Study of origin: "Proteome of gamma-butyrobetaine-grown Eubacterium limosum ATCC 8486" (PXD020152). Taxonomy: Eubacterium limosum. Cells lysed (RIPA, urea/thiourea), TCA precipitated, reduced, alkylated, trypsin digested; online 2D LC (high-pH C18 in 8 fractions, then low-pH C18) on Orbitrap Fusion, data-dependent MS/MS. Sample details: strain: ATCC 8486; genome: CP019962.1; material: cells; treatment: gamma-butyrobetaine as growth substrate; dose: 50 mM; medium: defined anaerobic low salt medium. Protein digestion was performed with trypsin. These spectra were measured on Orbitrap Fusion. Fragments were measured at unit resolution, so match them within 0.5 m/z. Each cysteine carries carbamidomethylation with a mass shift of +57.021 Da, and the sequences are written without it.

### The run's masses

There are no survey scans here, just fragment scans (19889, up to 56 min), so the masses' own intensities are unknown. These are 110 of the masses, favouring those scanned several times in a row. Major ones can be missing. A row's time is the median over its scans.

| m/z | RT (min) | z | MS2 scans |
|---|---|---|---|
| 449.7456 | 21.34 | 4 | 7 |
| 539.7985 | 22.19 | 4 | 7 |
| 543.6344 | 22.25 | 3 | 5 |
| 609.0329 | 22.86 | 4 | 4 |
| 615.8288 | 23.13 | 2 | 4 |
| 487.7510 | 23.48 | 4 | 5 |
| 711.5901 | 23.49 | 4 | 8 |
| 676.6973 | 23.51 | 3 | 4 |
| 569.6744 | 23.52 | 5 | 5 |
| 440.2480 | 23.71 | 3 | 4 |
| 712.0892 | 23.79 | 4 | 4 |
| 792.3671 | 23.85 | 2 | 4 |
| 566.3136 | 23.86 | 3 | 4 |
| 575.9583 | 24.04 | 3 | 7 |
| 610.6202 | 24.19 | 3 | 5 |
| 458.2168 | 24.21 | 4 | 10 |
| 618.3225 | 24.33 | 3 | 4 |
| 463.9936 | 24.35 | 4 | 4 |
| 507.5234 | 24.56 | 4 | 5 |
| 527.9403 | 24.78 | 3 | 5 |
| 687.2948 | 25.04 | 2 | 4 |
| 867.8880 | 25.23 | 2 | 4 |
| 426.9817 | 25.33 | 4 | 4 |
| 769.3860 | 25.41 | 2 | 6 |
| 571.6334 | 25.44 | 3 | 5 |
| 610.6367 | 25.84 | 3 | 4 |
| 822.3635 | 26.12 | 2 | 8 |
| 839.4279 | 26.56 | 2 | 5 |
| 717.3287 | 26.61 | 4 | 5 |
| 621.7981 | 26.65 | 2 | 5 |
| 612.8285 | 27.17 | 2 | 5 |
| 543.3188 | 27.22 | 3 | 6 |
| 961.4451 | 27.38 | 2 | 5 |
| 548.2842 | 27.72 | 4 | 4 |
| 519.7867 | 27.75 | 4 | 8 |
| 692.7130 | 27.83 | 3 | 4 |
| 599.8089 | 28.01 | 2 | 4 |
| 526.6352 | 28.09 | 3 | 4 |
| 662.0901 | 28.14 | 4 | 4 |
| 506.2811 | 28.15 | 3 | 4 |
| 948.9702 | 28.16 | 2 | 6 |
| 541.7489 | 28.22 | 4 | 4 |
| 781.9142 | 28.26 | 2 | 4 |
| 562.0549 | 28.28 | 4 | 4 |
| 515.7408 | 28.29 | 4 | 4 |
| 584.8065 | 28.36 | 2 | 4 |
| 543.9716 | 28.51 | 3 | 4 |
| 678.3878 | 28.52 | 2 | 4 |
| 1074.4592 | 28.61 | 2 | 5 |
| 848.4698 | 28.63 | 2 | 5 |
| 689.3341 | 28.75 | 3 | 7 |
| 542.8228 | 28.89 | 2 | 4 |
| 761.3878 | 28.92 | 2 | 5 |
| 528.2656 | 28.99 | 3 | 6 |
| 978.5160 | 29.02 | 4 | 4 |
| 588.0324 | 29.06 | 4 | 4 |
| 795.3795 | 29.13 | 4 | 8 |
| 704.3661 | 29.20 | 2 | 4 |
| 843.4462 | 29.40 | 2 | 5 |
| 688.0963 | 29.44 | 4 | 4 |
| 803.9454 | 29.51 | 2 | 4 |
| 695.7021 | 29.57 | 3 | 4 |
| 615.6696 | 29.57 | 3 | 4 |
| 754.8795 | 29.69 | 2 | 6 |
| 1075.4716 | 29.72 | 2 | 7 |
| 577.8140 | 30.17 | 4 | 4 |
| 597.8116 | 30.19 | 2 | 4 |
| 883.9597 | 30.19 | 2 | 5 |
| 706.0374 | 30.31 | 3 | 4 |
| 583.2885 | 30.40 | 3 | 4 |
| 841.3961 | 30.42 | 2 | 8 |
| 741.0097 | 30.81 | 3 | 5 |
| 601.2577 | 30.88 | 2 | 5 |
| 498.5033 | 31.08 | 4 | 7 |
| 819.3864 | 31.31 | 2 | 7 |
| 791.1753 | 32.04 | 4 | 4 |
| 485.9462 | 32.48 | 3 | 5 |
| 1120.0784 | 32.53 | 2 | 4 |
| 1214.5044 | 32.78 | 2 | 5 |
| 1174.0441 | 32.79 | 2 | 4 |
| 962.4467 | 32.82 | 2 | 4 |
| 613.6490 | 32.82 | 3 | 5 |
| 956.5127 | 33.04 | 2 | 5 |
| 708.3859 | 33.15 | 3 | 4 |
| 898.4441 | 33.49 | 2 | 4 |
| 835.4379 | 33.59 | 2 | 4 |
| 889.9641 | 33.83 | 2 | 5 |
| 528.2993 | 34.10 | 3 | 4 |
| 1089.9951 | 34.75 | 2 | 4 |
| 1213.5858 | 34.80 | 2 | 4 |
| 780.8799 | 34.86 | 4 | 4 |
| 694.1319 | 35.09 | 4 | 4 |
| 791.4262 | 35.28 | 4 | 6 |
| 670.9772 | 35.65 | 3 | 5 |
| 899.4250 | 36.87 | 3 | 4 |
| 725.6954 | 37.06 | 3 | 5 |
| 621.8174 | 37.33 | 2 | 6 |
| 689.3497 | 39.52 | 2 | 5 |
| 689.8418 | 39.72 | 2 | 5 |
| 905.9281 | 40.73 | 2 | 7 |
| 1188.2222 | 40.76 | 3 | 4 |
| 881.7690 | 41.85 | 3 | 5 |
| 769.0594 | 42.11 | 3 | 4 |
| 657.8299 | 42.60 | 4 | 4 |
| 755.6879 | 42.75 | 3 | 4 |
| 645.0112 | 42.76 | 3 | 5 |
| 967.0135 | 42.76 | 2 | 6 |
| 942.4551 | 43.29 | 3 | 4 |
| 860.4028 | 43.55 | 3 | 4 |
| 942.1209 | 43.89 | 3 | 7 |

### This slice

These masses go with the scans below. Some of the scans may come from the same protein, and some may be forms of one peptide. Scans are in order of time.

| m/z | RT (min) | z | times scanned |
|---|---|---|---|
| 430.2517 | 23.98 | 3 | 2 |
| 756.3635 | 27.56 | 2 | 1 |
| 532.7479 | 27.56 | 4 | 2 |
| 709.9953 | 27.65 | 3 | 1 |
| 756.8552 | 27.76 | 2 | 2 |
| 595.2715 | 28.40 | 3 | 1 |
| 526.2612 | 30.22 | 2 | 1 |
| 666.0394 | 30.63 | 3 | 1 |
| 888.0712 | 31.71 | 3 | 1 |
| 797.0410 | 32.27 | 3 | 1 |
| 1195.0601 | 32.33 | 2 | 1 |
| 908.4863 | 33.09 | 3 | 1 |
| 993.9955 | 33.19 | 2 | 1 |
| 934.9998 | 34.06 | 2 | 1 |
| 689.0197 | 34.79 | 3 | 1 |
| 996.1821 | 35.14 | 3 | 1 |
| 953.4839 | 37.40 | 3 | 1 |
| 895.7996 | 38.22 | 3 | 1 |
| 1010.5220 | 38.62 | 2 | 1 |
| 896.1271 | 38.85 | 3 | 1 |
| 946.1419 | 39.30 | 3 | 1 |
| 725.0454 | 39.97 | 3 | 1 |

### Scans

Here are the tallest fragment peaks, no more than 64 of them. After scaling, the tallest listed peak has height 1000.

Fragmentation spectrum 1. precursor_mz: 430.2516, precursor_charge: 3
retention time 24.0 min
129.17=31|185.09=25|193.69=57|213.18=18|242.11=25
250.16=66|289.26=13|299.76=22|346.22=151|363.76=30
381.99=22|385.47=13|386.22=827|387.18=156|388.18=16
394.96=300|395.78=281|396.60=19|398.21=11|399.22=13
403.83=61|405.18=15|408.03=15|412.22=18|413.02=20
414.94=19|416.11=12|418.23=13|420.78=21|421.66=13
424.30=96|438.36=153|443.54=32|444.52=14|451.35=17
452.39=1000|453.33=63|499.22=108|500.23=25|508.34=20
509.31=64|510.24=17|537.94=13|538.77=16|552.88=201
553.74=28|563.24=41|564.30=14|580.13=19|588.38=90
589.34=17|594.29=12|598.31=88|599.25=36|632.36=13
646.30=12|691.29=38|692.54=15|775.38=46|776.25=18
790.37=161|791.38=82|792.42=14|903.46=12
Top hit: KLYSAQVIPNR - 99%
What each peak is: y3 = 386.22, y3++ = 193.69, y4 = 499.22, y4++ = 250.16, y5 = 598.31, y5++ = 299.76, y6++ = 363.76, b2 = 242.11, b5 = 563.24, b6 = 691.29, b6++ = 346.22, b7 = 790.37, b8++ = 452.39, precursor-H2O+++ = 424.30, y4 13C = 500.23, b5 13C = 564.30, y5 13C = 599.25, b7 13C = 791.38

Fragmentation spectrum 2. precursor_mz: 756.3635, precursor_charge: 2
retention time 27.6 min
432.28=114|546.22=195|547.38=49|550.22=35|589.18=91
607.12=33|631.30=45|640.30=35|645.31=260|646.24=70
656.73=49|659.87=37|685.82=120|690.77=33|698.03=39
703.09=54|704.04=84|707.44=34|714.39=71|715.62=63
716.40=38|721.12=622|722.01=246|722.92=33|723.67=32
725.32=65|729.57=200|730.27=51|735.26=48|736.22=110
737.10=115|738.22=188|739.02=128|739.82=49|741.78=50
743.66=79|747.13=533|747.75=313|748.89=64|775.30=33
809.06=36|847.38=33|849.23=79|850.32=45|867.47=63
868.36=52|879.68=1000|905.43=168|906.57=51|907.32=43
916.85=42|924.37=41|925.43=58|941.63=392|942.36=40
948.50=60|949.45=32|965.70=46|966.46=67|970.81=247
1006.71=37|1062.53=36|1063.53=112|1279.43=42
Top hit: MTDTGTFIVNGAER - 99%
What each peak is: y4 = 432.28, y5 = 546.22, y6 = 645.31, y8 = 905.43, y10 = 1063.53, y12++ = 640.30, b6 = 607.12, b8 = 867.47, b9 = 966.46, b6-H2O = 589.18, b7-H2O = 736.22, b9-H2O = 948.50, b10-H2O = 1062.53, precursor-H2O++ = 747.13, y5 13C = 547.38, y6 13C = 646.24, y8 13C = 906.57, b9-H2O 13C = 949.45

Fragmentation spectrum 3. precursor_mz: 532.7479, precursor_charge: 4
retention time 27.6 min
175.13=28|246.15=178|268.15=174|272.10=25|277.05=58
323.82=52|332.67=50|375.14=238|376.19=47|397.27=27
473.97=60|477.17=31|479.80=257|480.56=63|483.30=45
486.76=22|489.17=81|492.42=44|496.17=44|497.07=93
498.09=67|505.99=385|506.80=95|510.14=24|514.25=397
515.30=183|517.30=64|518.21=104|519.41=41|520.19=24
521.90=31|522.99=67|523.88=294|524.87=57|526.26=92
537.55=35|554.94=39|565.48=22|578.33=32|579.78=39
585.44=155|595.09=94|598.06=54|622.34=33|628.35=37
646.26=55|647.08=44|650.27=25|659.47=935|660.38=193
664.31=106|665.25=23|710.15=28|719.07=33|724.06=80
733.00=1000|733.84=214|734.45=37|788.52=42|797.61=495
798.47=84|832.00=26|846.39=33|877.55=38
Top hit: TDKYTSIHIEEFECEAR - 99%
What each peak is: y1 = 175.13, y2 = 246.15, y3 = 375.14, y4++ = 268.15, y5 = 664.31, b10++ = 595.09, b11++ = 659.47, b12++ = 733.00, b12+++ = 489.17, b13++ = 797.61, b14++ = 877.55, b14+++ = 585.44, y4-NH3 = 518.21, b12-H2O++ = 724.06, y3 13C = 376.19, y5 13C = 665.25

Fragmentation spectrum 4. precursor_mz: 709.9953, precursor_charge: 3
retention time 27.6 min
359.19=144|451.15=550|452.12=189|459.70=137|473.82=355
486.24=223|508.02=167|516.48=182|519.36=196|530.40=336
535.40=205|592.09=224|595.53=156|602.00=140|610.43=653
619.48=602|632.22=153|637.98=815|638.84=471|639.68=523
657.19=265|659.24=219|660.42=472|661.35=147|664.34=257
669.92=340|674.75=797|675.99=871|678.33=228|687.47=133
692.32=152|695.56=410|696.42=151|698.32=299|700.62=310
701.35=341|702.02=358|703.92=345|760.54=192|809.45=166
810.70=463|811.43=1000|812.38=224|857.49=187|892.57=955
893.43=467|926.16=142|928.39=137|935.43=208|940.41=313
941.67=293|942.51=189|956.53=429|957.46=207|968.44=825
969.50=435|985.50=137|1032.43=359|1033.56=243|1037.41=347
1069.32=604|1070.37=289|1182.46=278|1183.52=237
Top hit: TDKYTSIHIEEFECEAR - 99%
What each peak is: y5 = 664.34, y6 = 811.43, y7 = 940.41, y8 = 1069.32, y9 = 1182.46, y9++ = 592.09, y10++ = 660.42, y12++ = 760.54, y13++ = 810.70, y14++ = 892.57, y15++ = 956.53, y15+++ = 637.98, b7 = 809.45, b8++ = 473.82, b9++ = 530.40, b11++ = 659.24, b6-H2O = 678.33, y8++ or y4 = 535.40, y6 13C = 812.38, y8 13C = 1070.37, y9 13C = 1183.52

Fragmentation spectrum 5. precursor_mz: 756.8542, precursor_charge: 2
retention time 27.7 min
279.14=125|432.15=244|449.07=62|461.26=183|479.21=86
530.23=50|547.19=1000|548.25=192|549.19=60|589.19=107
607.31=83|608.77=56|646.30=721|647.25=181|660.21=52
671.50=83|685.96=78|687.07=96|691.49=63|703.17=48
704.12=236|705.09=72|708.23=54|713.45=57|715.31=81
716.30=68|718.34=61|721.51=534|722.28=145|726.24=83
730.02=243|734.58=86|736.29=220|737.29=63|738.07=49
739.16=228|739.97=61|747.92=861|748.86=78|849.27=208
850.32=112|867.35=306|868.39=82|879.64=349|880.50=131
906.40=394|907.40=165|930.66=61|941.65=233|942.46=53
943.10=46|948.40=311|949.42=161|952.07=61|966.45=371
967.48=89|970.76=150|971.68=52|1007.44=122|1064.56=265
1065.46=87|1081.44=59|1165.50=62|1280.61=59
Compared with scan 2, this peptide measures about 0.98 Da heavier. Shared peaks include that scan's b6, b8, b9 and y4.
Top hit: MTDTGTFIVN(+0.98)GAER - 99%
What each peak is: y4 = 432.15, y5 = 547.19, y6 = 646.30, y8 = 906.40, y9 = 1007.44, y10 = 1064.56, y11 = 1165.50, y12 = 1280.61, y13++ = 691.49, b4 = 449.07, b6 = 607.31, b8 = 867.35, b9 = 966.45, b10 = 1081.44, y5-NH3 = 530.23, b6-H2O = 589.19, b7-H2O = 736.29, b8-H2O = 849.27, b9-H2O = 948.40, a7 = 726.24, precursor-H2O++ = 747.92, y5 13C = 548.25, y6 13C = 647.25, b8-H2O 13C = 850.32, b8 13C = 868.39, y8 13C = 907.40, b9-H2O 13C = 949.42, b9 13C = 967.48, y10 13C = 1065.46

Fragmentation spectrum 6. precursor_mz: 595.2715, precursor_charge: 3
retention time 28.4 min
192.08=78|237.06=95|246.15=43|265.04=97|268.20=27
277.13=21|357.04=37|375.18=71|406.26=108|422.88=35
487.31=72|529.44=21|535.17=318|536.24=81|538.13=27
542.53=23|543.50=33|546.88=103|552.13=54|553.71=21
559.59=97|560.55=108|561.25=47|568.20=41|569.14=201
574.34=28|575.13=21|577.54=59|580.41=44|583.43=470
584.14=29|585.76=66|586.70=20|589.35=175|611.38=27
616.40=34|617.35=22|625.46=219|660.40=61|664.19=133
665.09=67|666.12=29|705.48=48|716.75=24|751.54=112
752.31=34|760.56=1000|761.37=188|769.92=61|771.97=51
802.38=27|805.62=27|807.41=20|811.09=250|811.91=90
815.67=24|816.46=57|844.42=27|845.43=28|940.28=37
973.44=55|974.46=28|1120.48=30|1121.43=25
Against scan 3, this peptide measures about 344.17 Da lighter. Shared peaks include scan 3's y2, y3 and y5. Moved by the same mass, divided by the ion's charge: that scan's b11++ to 487.31 (b8++ here), b12++ to 560.55 (b9++ here), b13++ to 625.46 (b10++ here).
Top hit: YTSIHIEEFECEAR - 99%
What each peak is: y2 = 246.15, y3 = 375.18, y4 = 535.17, y5 = 664.19, y6++ = 406.26, y7 = 940.28, y10++ = 660.40, y11++ = 716.75, y12++ = 760.56, y13++ = 811.09, b2 = 265.04, b7 = 844.42, b8 = 973.44, b8++ = 487.31, b9 = 1120.48, b9++ = 560.55, b10++ = 625.46, b12++ = 769.92, y12-H2O++ = 751.54, a2 = 237.06, precursor-H2O+++ = 589.35, y4 13C = 536.24, y5 13C = 665.09, b8 13C = 974.46, b9 13C = 1121.43

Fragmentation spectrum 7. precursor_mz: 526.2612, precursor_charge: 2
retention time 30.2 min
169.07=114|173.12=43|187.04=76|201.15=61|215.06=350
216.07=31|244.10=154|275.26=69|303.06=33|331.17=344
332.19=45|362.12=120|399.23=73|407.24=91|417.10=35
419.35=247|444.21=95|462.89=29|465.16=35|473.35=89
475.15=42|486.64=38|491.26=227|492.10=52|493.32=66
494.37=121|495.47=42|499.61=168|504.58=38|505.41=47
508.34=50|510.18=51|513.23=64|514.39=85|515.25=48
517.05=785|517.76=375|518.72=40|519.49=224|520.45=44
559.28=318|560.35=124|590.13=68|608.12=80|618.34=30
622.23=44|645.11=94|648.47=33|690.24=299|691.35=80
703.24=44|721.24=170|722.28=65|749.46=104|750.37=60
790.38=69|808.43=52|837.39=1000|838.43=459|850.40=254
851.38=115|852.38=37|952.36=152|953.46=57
Top hit: VDFMDISPK - 99%
What each peak is: y2 = 244.10, y3 = 331.17, y4 = 444.21, y5 = 559.28, y6 = 690.24, y7 = 837.39, y7++ = 419.35, y8 = 952.36, b2 = 215.06, b3 = 362.12, b5 = 608.12, b6 = 721.24, b7 = 808.43, b4-H2O = 475.15, b5-H2O = 590.13, b6-H2O = 703.24, b7-H2O = 790.38, a2 = 187.04, a4 = 465.16, precursor-H2O++ = 517.05, y5 13C = 560.35, y6 13C = 691.35, b6 13C = 722.28, y7 13C = 838.43, y8 13C = 953.46

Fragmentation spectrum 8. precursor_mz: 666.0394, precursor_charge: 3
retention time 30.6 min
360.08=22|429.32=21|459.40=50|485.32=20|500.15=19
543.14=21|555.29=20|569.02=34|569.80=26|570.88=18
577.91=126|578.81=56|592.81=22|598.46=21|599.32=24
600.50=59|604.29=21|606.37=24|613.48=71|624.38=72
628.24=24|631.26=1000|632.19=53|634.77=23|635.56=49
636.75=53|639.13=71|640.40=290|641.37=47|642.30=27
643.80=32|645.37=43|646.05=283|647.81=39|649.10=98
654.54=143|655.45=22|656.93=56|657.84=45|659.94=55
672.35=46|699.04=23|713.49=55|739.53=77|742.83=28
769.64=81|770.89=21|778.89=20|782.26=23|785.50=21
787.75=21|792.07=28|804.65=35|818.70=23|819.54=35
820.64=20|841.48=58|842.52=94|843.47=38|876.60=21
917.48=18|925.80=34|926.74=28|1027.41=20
Top hit: KDVAWQIQNAGINVVNVK - 99%
What each peak is: y4 = 459.40, y6 = 672.35, y7 = 785.50, y8 = 842.52, b7 = 841.48, b10++ = 577.91, b14++ = 769.64, y8 13C = 843.47

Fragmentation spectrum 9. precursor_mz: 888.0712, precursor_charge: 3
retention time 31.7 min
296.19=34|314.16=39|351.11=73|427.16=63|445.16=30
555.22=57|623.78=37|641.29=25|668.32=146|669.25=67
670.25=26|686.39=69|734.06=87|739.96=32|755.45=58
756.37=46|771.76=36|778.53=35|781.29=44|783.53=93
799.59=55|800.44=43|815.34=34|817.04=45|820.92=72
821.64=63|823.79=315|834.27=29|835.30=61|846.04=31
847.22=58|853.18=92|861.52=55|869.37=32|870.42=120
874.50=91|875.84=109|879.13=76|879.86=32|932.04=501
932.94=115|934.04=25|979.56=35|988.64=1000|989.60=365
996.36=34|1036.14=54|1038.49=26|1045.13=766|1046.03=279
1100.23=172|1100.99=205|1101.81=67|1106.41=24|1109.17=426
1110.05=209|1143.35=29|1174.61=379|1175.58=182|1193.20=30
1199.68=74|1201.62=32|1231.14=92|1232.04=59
Top hit: EALMQILDDEEMTDEEKHDEIK via the M+1 peak - 90%
What each peak is: y5 = 641.29, y13++ = 817.04, y14++ = 874.50, y15++ = 932.04, y16++ = 988.64, y17++ = 1045.13, y18++ = 1109.17, y19++ = 1174.61, y19+++ = 783.53, y20++ = 1231.14, b3 = 314.16, b4 = 445.16, b6 = 686.39, b7 = 799.59, b20++ = 1201.62, y18-H2O++ = 1100.23, b3-H2O = 296.19, b4-H2O = 427.16, b5-H2O = 555.22, b6-H2O = 668.32

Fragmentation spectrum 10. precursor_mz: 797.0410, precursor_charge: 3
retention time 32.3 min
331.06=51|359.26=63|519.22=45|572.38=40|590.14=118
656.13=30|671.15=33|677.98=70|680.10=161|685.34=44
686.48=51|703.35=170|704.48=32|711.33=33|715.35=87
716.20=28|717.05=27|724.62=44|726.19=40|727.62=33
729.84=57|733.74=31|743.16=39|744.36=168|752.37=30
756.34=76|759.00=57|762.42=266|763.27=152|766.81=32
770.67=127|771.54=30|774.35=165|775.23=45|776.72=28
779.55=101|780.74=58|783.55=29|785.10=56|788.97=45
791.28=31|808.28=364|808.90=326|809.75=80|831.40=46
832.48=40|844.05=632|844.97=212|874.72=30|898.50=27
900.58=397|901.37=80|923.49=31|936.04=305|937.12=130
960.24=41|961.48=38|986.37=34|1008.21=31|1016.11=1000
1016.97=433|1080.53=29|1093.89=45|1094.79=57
Top hit: DSGVCAIAGEAGTVEFVDADHIR - 90%
What each peak is: y12++ = 680.10, y13++ = 715.35, y15++ = 808.28, y16++ = 844.05, y17++ = 900.58, y18++ = 936.04, y19++ = 1016.11, b4 = 359.26, b5 = 519.22, b6 = 590.14, b7 = 703.35, b8 = 774.35, b9 = 831.40, b7-H2O = 685.34, b8-H2O = 756.34, b7 13C = 704.48, b8 13C = 775.23

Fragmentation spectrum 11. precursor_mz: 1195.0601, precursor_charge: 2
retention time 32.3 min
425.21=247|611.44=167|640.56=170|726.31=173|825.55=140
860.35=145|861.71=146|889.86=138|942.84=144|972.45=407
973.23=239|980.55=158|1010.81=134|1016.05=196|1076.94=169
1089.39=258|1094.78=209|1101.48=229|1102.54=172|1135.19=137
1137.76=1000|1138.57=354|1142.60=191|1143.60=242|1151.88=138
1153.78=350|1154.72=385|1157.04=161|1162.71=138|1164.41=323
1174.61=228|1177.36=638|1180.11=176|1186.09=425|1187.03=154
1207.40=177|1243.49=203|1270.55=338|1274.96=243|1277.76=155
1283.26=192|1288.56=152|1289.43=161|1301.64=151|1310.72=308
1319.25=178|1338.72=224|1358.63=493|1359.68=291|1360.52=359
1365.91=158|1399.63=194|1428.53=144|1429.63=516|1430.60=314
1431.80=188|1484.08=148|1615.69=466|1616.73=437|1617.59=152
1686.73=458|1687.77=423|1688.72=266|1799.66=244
Top hit: DSGVCAIAGEAGTVEFVDADHIR - 99%
What each peak is: y3 = 425.21, y6 = 726.31, y8 = 972.45, y9 = 1101.48, y11 = 1301.64, y12 = 1358.63, y13 = 1429.63, y15 = 1615.69, y16 = 1686.73, y19++ = 1016.05, y22++ = 1137.76, b14 = 1288.56, b14-H2O = 1270.55, b15-H2O = 1399.63, precursor-H2O++ = 1186.09, y9 13C = 1102.54, y12 13C = 1359.68, y13 13C = 1430.60, y15 13C = 1616.73, y16 13C = 1687.77

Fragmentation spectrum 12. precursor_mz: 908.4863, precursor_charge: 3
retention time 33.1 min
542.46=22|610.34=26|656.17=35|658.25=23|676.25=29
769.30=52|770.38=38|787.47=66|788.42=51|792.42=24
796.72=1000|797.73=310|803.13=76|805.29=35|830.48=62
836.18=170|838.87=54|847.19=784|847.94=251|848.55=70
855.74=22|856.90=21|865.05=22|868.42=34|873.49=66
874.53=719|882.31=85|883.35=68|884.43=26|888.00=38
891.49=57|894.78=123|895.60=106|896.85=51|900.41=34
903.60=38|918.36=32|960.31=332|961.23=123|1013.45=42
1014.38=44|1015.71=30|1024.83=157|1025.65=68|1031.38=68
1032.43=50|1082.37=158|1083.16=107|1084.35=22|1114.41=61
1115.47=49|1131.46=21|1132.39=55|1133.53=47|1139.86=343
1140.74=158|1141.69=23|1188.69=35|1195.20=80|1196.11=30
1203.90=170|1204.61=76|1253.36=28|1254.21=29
Top hit: MSVQDDEILTPQGLINTRPVNAALK - 90%
What each peak is: y8 = 868.42, y15++ = 796.72, y16++ = 847.19, y17++ = 903.60, y18++ = 960.31, y19++ = 1024.83, y20++ = 1082.37, y21++ = 1139.86, y22++ = 1203.90, y23++ = 1253.36, y23+++ = 836.18, b6 = 676.25, b7 = 805.29, b8 = 918.36, b9 = 1031.38, b10 = 1132.39, y17-H2O++ = 894.78, b6-H2O = 658.25, b8-H2O = 900.41, b9-H2O = 1013.45, b9 13C = 1032.43, b10 13C = 1133.53

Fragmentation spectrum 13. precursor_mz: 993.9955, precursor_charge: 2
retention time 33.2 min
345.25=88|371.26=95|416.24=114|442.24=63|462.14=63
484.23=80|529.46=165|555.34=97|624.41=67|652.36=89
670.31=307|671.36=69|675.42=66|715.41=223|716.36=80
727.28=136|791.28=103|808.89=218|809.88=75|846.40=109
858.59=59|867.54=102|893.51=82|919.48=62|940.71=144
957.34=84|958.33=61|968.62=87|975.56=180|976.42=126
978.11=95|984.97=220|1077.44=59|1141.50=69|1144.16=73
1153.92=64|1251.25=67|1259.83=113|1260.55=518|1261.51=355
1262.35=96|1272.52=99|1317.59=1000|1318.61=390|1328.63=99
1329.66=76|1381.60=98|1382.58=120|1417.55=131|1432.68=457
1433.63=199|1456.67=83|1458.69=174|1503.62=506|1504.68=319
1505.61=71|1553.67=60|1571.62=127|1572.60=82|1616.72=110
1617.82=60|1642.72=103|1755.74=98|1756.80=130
Top hit: AGEIIADGPSTEMGELALGR - 99%
What each peak is: y3 = 345.25, y4 = 416.24, y5 = 529.46, y7 = 715.41, y8 = 846.40, y9 = 975.56, y12 = 1260.55, y13 = 1317.59, y14 = 1432.68, y15 = 1503.62, y16 = 1616.72, y16++ = 808.89, b4 = 371.26, b5 = 484.23, b6 = 555.34, b7 = 670.31, b8 = 727.28, b12 = 1141.50, b13 = 1272.52, b15 = 1458.69, b16 = 1571.62, b17 = 1642.72, b18 = 1755.74, b7-H2O = 652.36, b16-H2O = 1553.67, precursor-H2O++ = 984.97, b7 13C = 671.36, y7 13C = 716.36, y9 13C = 976.42, y12 13C = 1261.51, y13 13C = 1318.61, y14 13C = 1433.63, y15 13C = 1504.68, b16 13C = 1572.60, y16 13C = 1617.82, b18 13C = 1756.80

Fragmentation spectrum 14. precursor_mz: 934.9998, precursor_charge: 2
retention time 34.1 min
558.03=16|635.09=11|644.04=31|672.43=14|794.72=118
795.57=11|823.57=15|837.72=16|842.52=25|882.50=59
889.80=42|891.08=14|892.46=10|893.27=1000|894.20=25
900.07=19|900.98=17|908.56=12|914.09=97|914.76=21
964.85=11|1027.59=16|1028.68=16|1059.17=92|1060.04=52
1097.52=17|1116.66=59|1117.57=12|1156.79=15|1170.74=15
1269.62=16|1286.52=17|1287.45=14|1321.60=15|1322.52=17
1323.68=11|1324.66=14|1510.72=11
Top hit: DVAWQIQN(+0.98)AGINVVNVK - 70%
What each peak is: y8 = 842.52

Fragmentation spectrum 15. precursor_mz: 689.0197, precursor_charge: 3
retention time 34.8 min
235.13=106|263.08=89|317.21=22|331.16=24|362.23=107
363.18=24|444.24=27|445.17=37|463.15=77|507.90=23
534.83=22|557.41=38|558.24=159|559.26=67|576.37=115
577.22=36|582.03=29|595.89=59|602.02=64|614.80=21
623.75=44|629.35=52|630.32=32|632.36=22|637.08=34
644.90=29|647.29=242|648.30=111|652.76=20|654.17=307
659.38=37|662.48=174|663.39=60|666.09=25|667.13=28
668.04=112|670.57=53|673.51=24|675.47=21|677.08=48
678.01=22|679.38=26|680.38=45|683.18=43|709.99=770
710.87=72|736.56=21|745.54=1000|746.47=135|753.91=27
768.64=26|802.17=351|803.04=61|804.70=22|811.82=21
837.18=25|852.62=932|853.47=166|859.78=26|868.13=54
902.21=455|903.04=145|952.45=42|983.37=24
Relative to scan 7, this peptide measures about 1013.53 Da heavier. Shared peaks include that scan's y3, y4 and y8.
Top hit: DFVTLAPNRVDFMDISPK - 99%
What each peak is: y3 = 331.16, y4 = 444.24, y8 = 952.45, y12++ = 709.99, y13++ = 745.54, y14++ = 802.17, y15++ = 852.62, y16++ = 902.21, b2 = 263.08, b3 = 362.23, b4 = 463.15, b5 = 576.37, b6 = 647.29, b9++ = 507.90, b10++ = 557.41, b11++ = 614.80, b13++ = 753.91, b4-H2O = 445.17, b5-H2O = 558.24, a2 = 235.13, b3 13C = 363.18, b5 13C = 577.22, b6 13C = 648.30

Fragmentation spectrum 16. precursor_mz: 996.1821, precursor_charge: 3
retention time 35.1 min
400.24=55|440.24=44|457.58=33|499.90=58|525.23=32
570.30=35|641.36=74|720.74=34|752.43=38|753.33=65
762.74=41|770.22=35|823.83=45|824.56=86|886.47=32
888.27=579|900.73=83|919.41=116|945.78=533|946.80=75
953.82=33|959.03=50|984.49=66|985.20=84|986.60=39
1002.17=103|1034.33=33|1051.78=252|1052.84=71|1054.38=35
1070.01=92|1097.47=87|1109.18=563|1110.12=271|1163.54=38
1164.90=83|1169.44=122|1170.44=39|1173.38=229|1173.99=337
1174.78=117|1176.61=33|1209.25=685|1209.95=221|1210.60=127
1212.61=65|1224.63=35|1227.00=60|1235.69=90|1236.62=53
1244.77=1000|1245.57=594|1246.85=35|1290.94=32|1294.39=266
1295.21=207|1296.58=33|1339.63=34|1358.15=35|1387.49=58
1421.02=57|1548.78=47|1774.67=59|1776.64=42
Top hit: ITGQVAAEDVIDPETGEVLAEEGQIFKK - 99%
What each peak is: y9++ = 525.23, y14 = 1548.78, y16++ = 888.27, y17++ = 945.78, y18++ = 1002.17, y19++ = 1051.78, y20++ = 1109.18, y21++ = 1173.99, y22++ = 1209.25, y23++ = 1244.77, y24++ = 1294.39, y25++ = 1358.15, b4 = 400.24, b6 = 570.30, b7 = 641.36, b10 = 984.49, b11 = 1097.47, b12 = 1212.61, b21++ = 1070.01, b27++ = 1421.02, y23-H2O++ = 1235.69, b8-H2O = 752.43, b8-NH3 = 753.33, y21-H2O++ or y21-NH3++ = 1164.90

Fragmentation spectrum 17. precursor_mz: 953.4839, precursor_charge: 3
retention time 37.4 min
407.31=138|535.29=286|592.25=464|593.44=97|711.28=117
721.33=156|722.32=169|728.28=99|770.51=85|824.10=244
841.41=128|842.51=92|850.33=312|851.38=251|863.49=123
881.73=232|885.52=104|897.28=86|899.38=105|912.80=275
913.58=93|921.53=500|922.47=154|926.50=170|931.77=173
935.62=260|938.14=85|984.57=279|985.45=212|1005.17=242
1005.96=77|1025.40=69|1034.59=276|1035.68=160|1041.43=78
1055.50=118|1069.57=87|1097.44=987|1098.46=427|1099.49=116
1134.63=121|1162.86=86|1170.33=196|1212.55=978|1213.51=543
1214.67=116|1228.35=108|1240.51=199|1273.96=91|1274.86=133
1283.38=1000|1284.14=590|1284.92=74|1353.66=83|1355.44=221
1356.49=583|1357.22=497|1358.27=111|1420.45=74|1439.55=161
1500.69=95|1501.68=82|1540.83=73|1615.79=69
Compared with scan 16, the neutral mass is about 128.09 Da lighter. Shared peaks include scan 16's b10, b11 and b12. Shifted by that mass, divided by the ion's charge: scan 16's b27++ to 1356.49 (b26++ here), y16++ to 824.10 (y15++ here), y17++ to 881.73 (y16++ here), y18++ to 938.14 (y17++ here).
Top hit: ITGQVAAEDVIDPETGEVLAEEGQIFK - 99%
What each peak is: y3 = 407.31, y4 = 535.29, y5 = 592.25, y6 = 721.33, y7 = 850.33, y8 = 921.53, y9 = 1034.59, y15++ = 824.10, y16++ = 881.73, y17++ = 938.14, b9 = 885.52, b10 = 984.57, b11 = 1097.44, b12 = 1212.55, b17++ = 863.49, b18++ = 912.80, b20++ = 1005.17, b23++ = 1162.86, b25++ = 1283.38, b26++ = 1356.49, b15++ or b8 = 770.51, b21++ or a11 = 1069.57, y5 13C = 593.44, y8 13C = 922.47, b10 13C = 985.45, y9 13C = 1035.68, b11 13C = 1098.46, b12 13C = 1213.51

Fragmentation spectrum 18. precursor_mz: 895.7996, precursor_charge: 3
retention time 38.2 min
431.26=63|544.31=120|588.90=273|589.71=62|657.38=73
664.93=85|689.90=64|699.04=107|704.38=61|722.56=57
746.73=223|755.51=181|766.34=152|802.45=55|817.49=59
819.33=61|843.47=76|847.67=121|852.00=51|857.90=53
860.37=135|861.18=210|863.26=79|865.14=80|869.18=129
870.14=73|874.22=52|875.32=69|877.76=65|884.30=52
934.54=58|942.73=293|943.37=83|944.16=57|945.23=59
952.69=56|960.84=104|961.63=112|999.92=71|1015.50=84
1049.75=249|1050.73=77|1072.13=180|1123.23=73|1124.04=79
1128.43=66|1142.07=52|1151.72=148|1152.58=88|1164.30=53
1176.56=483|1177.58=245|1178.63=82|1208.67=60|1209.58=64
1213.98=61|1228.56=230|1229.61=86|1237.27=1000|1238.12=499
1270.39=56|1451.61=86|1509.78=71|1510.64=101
Top hit: VIGNGFVDIHTQDIPFDISDLEIK - 99%
What each peak is: y6 = 704.38, y10 = 1176.56, y10++ = 588.90, y16++ = 942.73, y17++ = 999.92, y18++ = 1049.75, y19++ = 1123.23, y20++ = 1151.72, y21++ = 1208.67, y22++ = 1237.27, b8 = 802.45, b13++ = 699.04, b14 = 1509.78, b14++ = 755.51, b23++ = 1270.39, b13-H2O++ = 689.90, b14-H2O++ or b14-NH3++ = 746.73, y10 13C = 1177.58

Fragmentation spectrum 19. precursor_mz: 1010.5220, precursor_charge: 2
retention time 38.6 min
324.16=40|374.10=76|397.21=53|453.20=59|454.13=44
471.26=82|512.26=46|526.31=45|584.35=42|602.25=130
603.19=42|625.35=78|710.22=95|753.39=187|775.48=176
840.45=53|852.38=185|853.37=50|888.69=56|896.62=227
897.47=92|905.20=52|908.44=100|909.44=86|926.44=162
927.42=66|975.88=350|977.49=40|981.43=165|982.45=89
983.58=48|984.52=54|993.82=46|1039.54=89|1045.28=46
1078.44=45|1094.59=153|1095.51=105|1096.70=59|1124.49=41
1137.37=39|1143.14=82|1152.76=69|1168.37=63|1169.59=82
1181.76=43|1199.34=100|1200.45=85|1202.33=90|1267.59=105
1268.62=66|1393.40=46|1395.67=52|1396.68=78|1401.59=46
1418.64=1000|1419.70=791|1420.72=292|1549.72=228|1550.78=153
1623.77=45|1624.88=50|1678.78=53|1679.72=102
Top hit: EVLEMPNLLEVQLDSYK - 99%
What each peak is: y3 = 397.21, y4 = 512.26, y5 = 625.35, y6 = 753.39, y7 = 852.38, y8 = 981.43, y9 = 1094.59, y12 = 1418.64, y12++ = 710.22, y13 = 1549.72, y13++ = 775.48, y14 = 1678.78, y15++ = 896.62, b4 = 471.26, b5 = 602.25, b8 = 926.44, b9 = 1039.54, b11 = 1267.59, b12 = 1395.67, b14 = 1623.77, y12-NH3 = 1401.59, b3-H2O = 324.16, b4-H2O = 453.20, b5-H2O = 584.35, b8-H2O = 908.44, b5 13C = 603.19, y7 13C = 853.37, b8 13C = 927.42, y8 13C = 982.45, y9 13C = 1095.51, b11 13C = 1268.62, y12 13C = 1419.70, y13 13C = 1550.78, b14 13C = 1624.88

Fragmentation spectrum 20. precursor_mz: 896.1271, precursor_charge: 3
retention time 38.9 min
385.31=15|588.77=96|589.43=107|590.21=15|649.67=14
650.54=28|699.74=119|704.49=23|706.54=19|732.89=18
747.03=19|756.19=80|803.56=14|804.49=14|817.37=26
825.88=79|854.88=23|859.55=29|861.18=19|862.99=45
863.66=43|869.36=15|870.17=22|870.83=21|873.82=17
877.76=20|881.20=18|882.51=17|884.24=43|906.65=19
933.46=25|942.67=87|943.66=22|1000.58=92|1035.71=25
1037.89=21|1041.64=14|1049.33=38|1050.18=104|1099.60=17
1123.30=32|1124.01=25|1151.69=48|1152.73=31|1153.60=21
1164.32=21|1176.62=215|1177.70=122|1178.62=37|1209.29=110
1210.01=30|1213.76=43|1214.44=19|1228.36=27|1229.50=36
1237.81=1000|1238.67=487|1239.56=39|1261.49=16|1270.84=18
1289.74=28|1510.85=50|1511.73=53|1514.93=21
Compared with scan 18, the neutral mass is about 0.98 Da heavier. Recurring here: that scan's y6, y10, y10++, y16++, y19++ and y20++.
Top hit: VIGN(+0.98)GFVDIHTQDIPFDISDLEIK - 99%
What each peak is: y6 = 704.49, y10 = 1176.62, y10++ = 588.77, y11 = 1289.74, y16++ = 942.67, y19++ = 1123.30, y20++ = 1151.69, y21++ = 1209.29, y22++ = 1237.81, b6 = 589.43, b13++ = 699.74, b14 = 1510.85, b14++ = 756.19, y13-H2O = 1514.93, y10 13C = 1177.70, b14 13C = 1511.73

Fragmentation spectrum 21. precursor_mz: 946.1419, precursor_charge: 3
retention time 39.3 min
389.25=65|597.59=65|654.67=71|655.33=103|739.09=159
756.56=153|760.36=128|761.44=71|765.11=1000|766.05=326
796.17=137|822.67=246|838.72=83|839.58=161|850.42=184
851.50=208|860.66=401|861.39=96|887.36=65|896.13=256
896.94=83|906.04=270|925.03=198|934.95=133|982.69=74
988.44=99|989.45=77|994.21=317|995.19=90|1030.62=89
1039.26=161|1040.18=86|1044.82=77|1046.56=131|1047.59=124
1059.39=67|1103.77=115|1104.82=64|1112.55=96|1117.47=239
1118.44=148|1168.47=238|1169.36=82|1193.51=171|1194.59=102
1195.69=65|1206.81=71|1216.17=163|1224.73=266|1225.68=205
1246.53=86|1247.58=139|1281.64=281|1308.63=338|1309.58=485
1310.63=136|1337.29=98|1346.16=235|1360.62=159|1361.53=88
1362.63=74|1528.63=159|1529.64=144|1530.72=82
Top hit: ALGWHIATPVFDPANEEDIEELLEK - 99%
What each peak is: y3 = 389.25, y6 = 760.36, y8 = 988.44, y9 = 1117.47, y10 = 1246.53, y11 = 1360.62, y13 = 1528.63, y13++ = 765.11, y14++ = 822.67, y15++ = 896.13, y17++ = 994.21, y18++ = 1044.82, b8 = 850.42, b10 = 1046.56, b11 = 1193.51, b11++ = 597.59, b12 = 1308.63, b12++ = 655.33, b14++ = 739.09, b15++ = 796.17, b16++ = 860.66, b17++ = 925.03, b18++ = 982.69, b19++ = 1039.26, b20++ = 1103.77, b21++ = 1168.47, b22++ = 1224.73, b16-H2O++ = 851.50, y6 13C = 761.44, y8 13C = 989.45, y9 13C = 1118.44, b11 13C = 1194.59, y11 13C = 1361.53, y13 13C = 1529.64

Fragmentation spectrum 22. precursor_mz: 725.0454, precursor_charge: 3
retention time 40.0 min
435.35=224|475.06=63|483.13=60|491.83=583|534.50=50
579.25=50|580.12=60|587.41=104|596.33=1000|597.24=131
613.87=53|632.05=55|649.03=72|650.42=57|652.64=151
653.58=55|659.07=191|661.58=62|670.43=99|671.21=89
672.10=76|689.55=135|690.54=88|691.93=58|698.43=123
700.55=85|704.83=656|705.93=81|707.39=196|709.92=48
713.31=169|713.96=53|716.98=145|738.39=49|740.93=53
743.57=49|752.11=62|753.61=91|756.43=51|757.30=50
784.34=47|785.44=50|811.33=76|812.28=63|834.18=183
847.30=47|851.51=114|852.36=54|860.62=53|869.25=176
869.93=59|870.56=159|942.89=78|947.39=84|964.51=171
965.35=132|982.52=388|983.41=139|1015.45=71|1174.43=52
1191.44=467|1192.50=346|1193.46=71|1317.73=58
Top hit: QVVSVATALIPFLEN(+0.98)DDANR - 80%; else QVVSVATALIPFLENDDAN(+0.98)R - 10%
The peaks do not settle the modification site.
What each peak is (top candidate): y4 = 475.06, y7 = 834.18, y8 = 947.39, y10 = 1191.44, y10++ = 596.33, y11++ = 652.64, b8 = 756.43, b9 = 869.25, b9++ = 435.35, b10 = 982.52, b10++ = 491.83, b12++ = 613.87, b13++ = 670.43, b18++ = 942.89, y10-NH3 = 1174.43, b8-H2O = 738.39, b10-H2O or y18-H2O++ = 964.51, b10 13C = 983.41, y10 13C = 1192.50

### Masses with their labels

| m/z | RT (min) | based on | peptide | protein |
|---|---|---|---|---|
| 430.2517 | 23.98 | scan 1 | KLYSAQVIPNR | rpoB |
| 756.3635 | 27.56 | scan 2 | MTDTGTFIVNGAER | rpoB |
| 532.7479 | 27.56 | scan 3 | TDKYTSIHIEEFECEAR | rpoB |
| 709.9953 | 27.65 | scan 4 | TDKYTSIHIEEFECEAR | rpoB |
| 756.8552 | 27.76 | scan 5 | MTDTGTFIVN(+0.98)GAER | rpoB |
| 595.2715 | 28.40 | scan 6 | YTSIHIEEFECEAR | rpoB |
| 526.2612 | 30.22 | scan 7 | VDFMDISPK | rpoB |
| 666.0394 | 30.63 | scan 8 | KDVAWQIQNAGINVVNVK | rpoB |
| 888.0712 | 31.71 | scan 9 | EALMQILDDEEMTDEEKHDEIK via the M+1 peak | - |
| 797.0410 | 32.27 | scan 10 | DSGVCAIAGEAGTVEFVDADHIR | rpoB |
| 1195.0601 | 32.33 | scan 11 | DSGVCAIAGEAGTVEFVDADHIR | rpoB |
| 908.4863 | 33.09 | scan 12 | MSVQDDEILTPQGLINTRPVNAALK | rpoB |
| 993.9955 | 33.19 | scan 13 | AGEIIADGPSTEMGELALGR | rpoB |
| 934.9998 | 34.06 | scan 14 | DVAWQIQN(+0.98)AGINVVNVK (uncertain) | rpoB, if the peptide is right |
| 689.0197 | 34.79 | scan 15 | DFVTLAPNRVDFMDISPK | rpoB |
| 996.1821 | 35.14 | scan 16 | ITGQVAAEDVIDPETGEVLAEEGQIFKK | rpoB |
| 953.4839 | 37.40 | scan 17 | ITGQVAAEDVIDPETGEVLAEEGQIFK | rpoB |
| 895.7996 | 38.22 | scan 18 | VIGNGFVDIHTQDIPFDISDLEIK | rpoB |
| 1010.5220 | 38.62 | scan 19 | EVLEMPNLLEVQLDSYK | rpoB |
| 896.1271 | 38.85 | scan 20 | VIGN(+0.98)GFVDIHTQDIPFDISDLEIK | rpoB |
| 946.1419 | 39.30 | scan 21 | ALGWHIATPVFDPANEEDIEELLEK | rpoB |
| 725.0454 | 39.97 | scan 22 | QVVSVATALIPFLEN(+0.98)DDANR (site uncertain) | rpoB |

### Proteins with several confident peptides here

- Scans 1, 2, 3, 4, 5, 6, 7, 8, 10, 11, 12, 13, 15, 16, 17, 18, 19, 20, 21 and 22: 16 peptides of DNA-directed RNA polymerase subunit beta (rpoB, A0AAC9W5P9). These scans cover residues 20-36, 118-131, 155-165, 287-331, 343-366, 463-487, 627-664, 697-719, 759-778, 805-821 and 1004-1028 of its 1227 residues. Scan 14 may belong here too.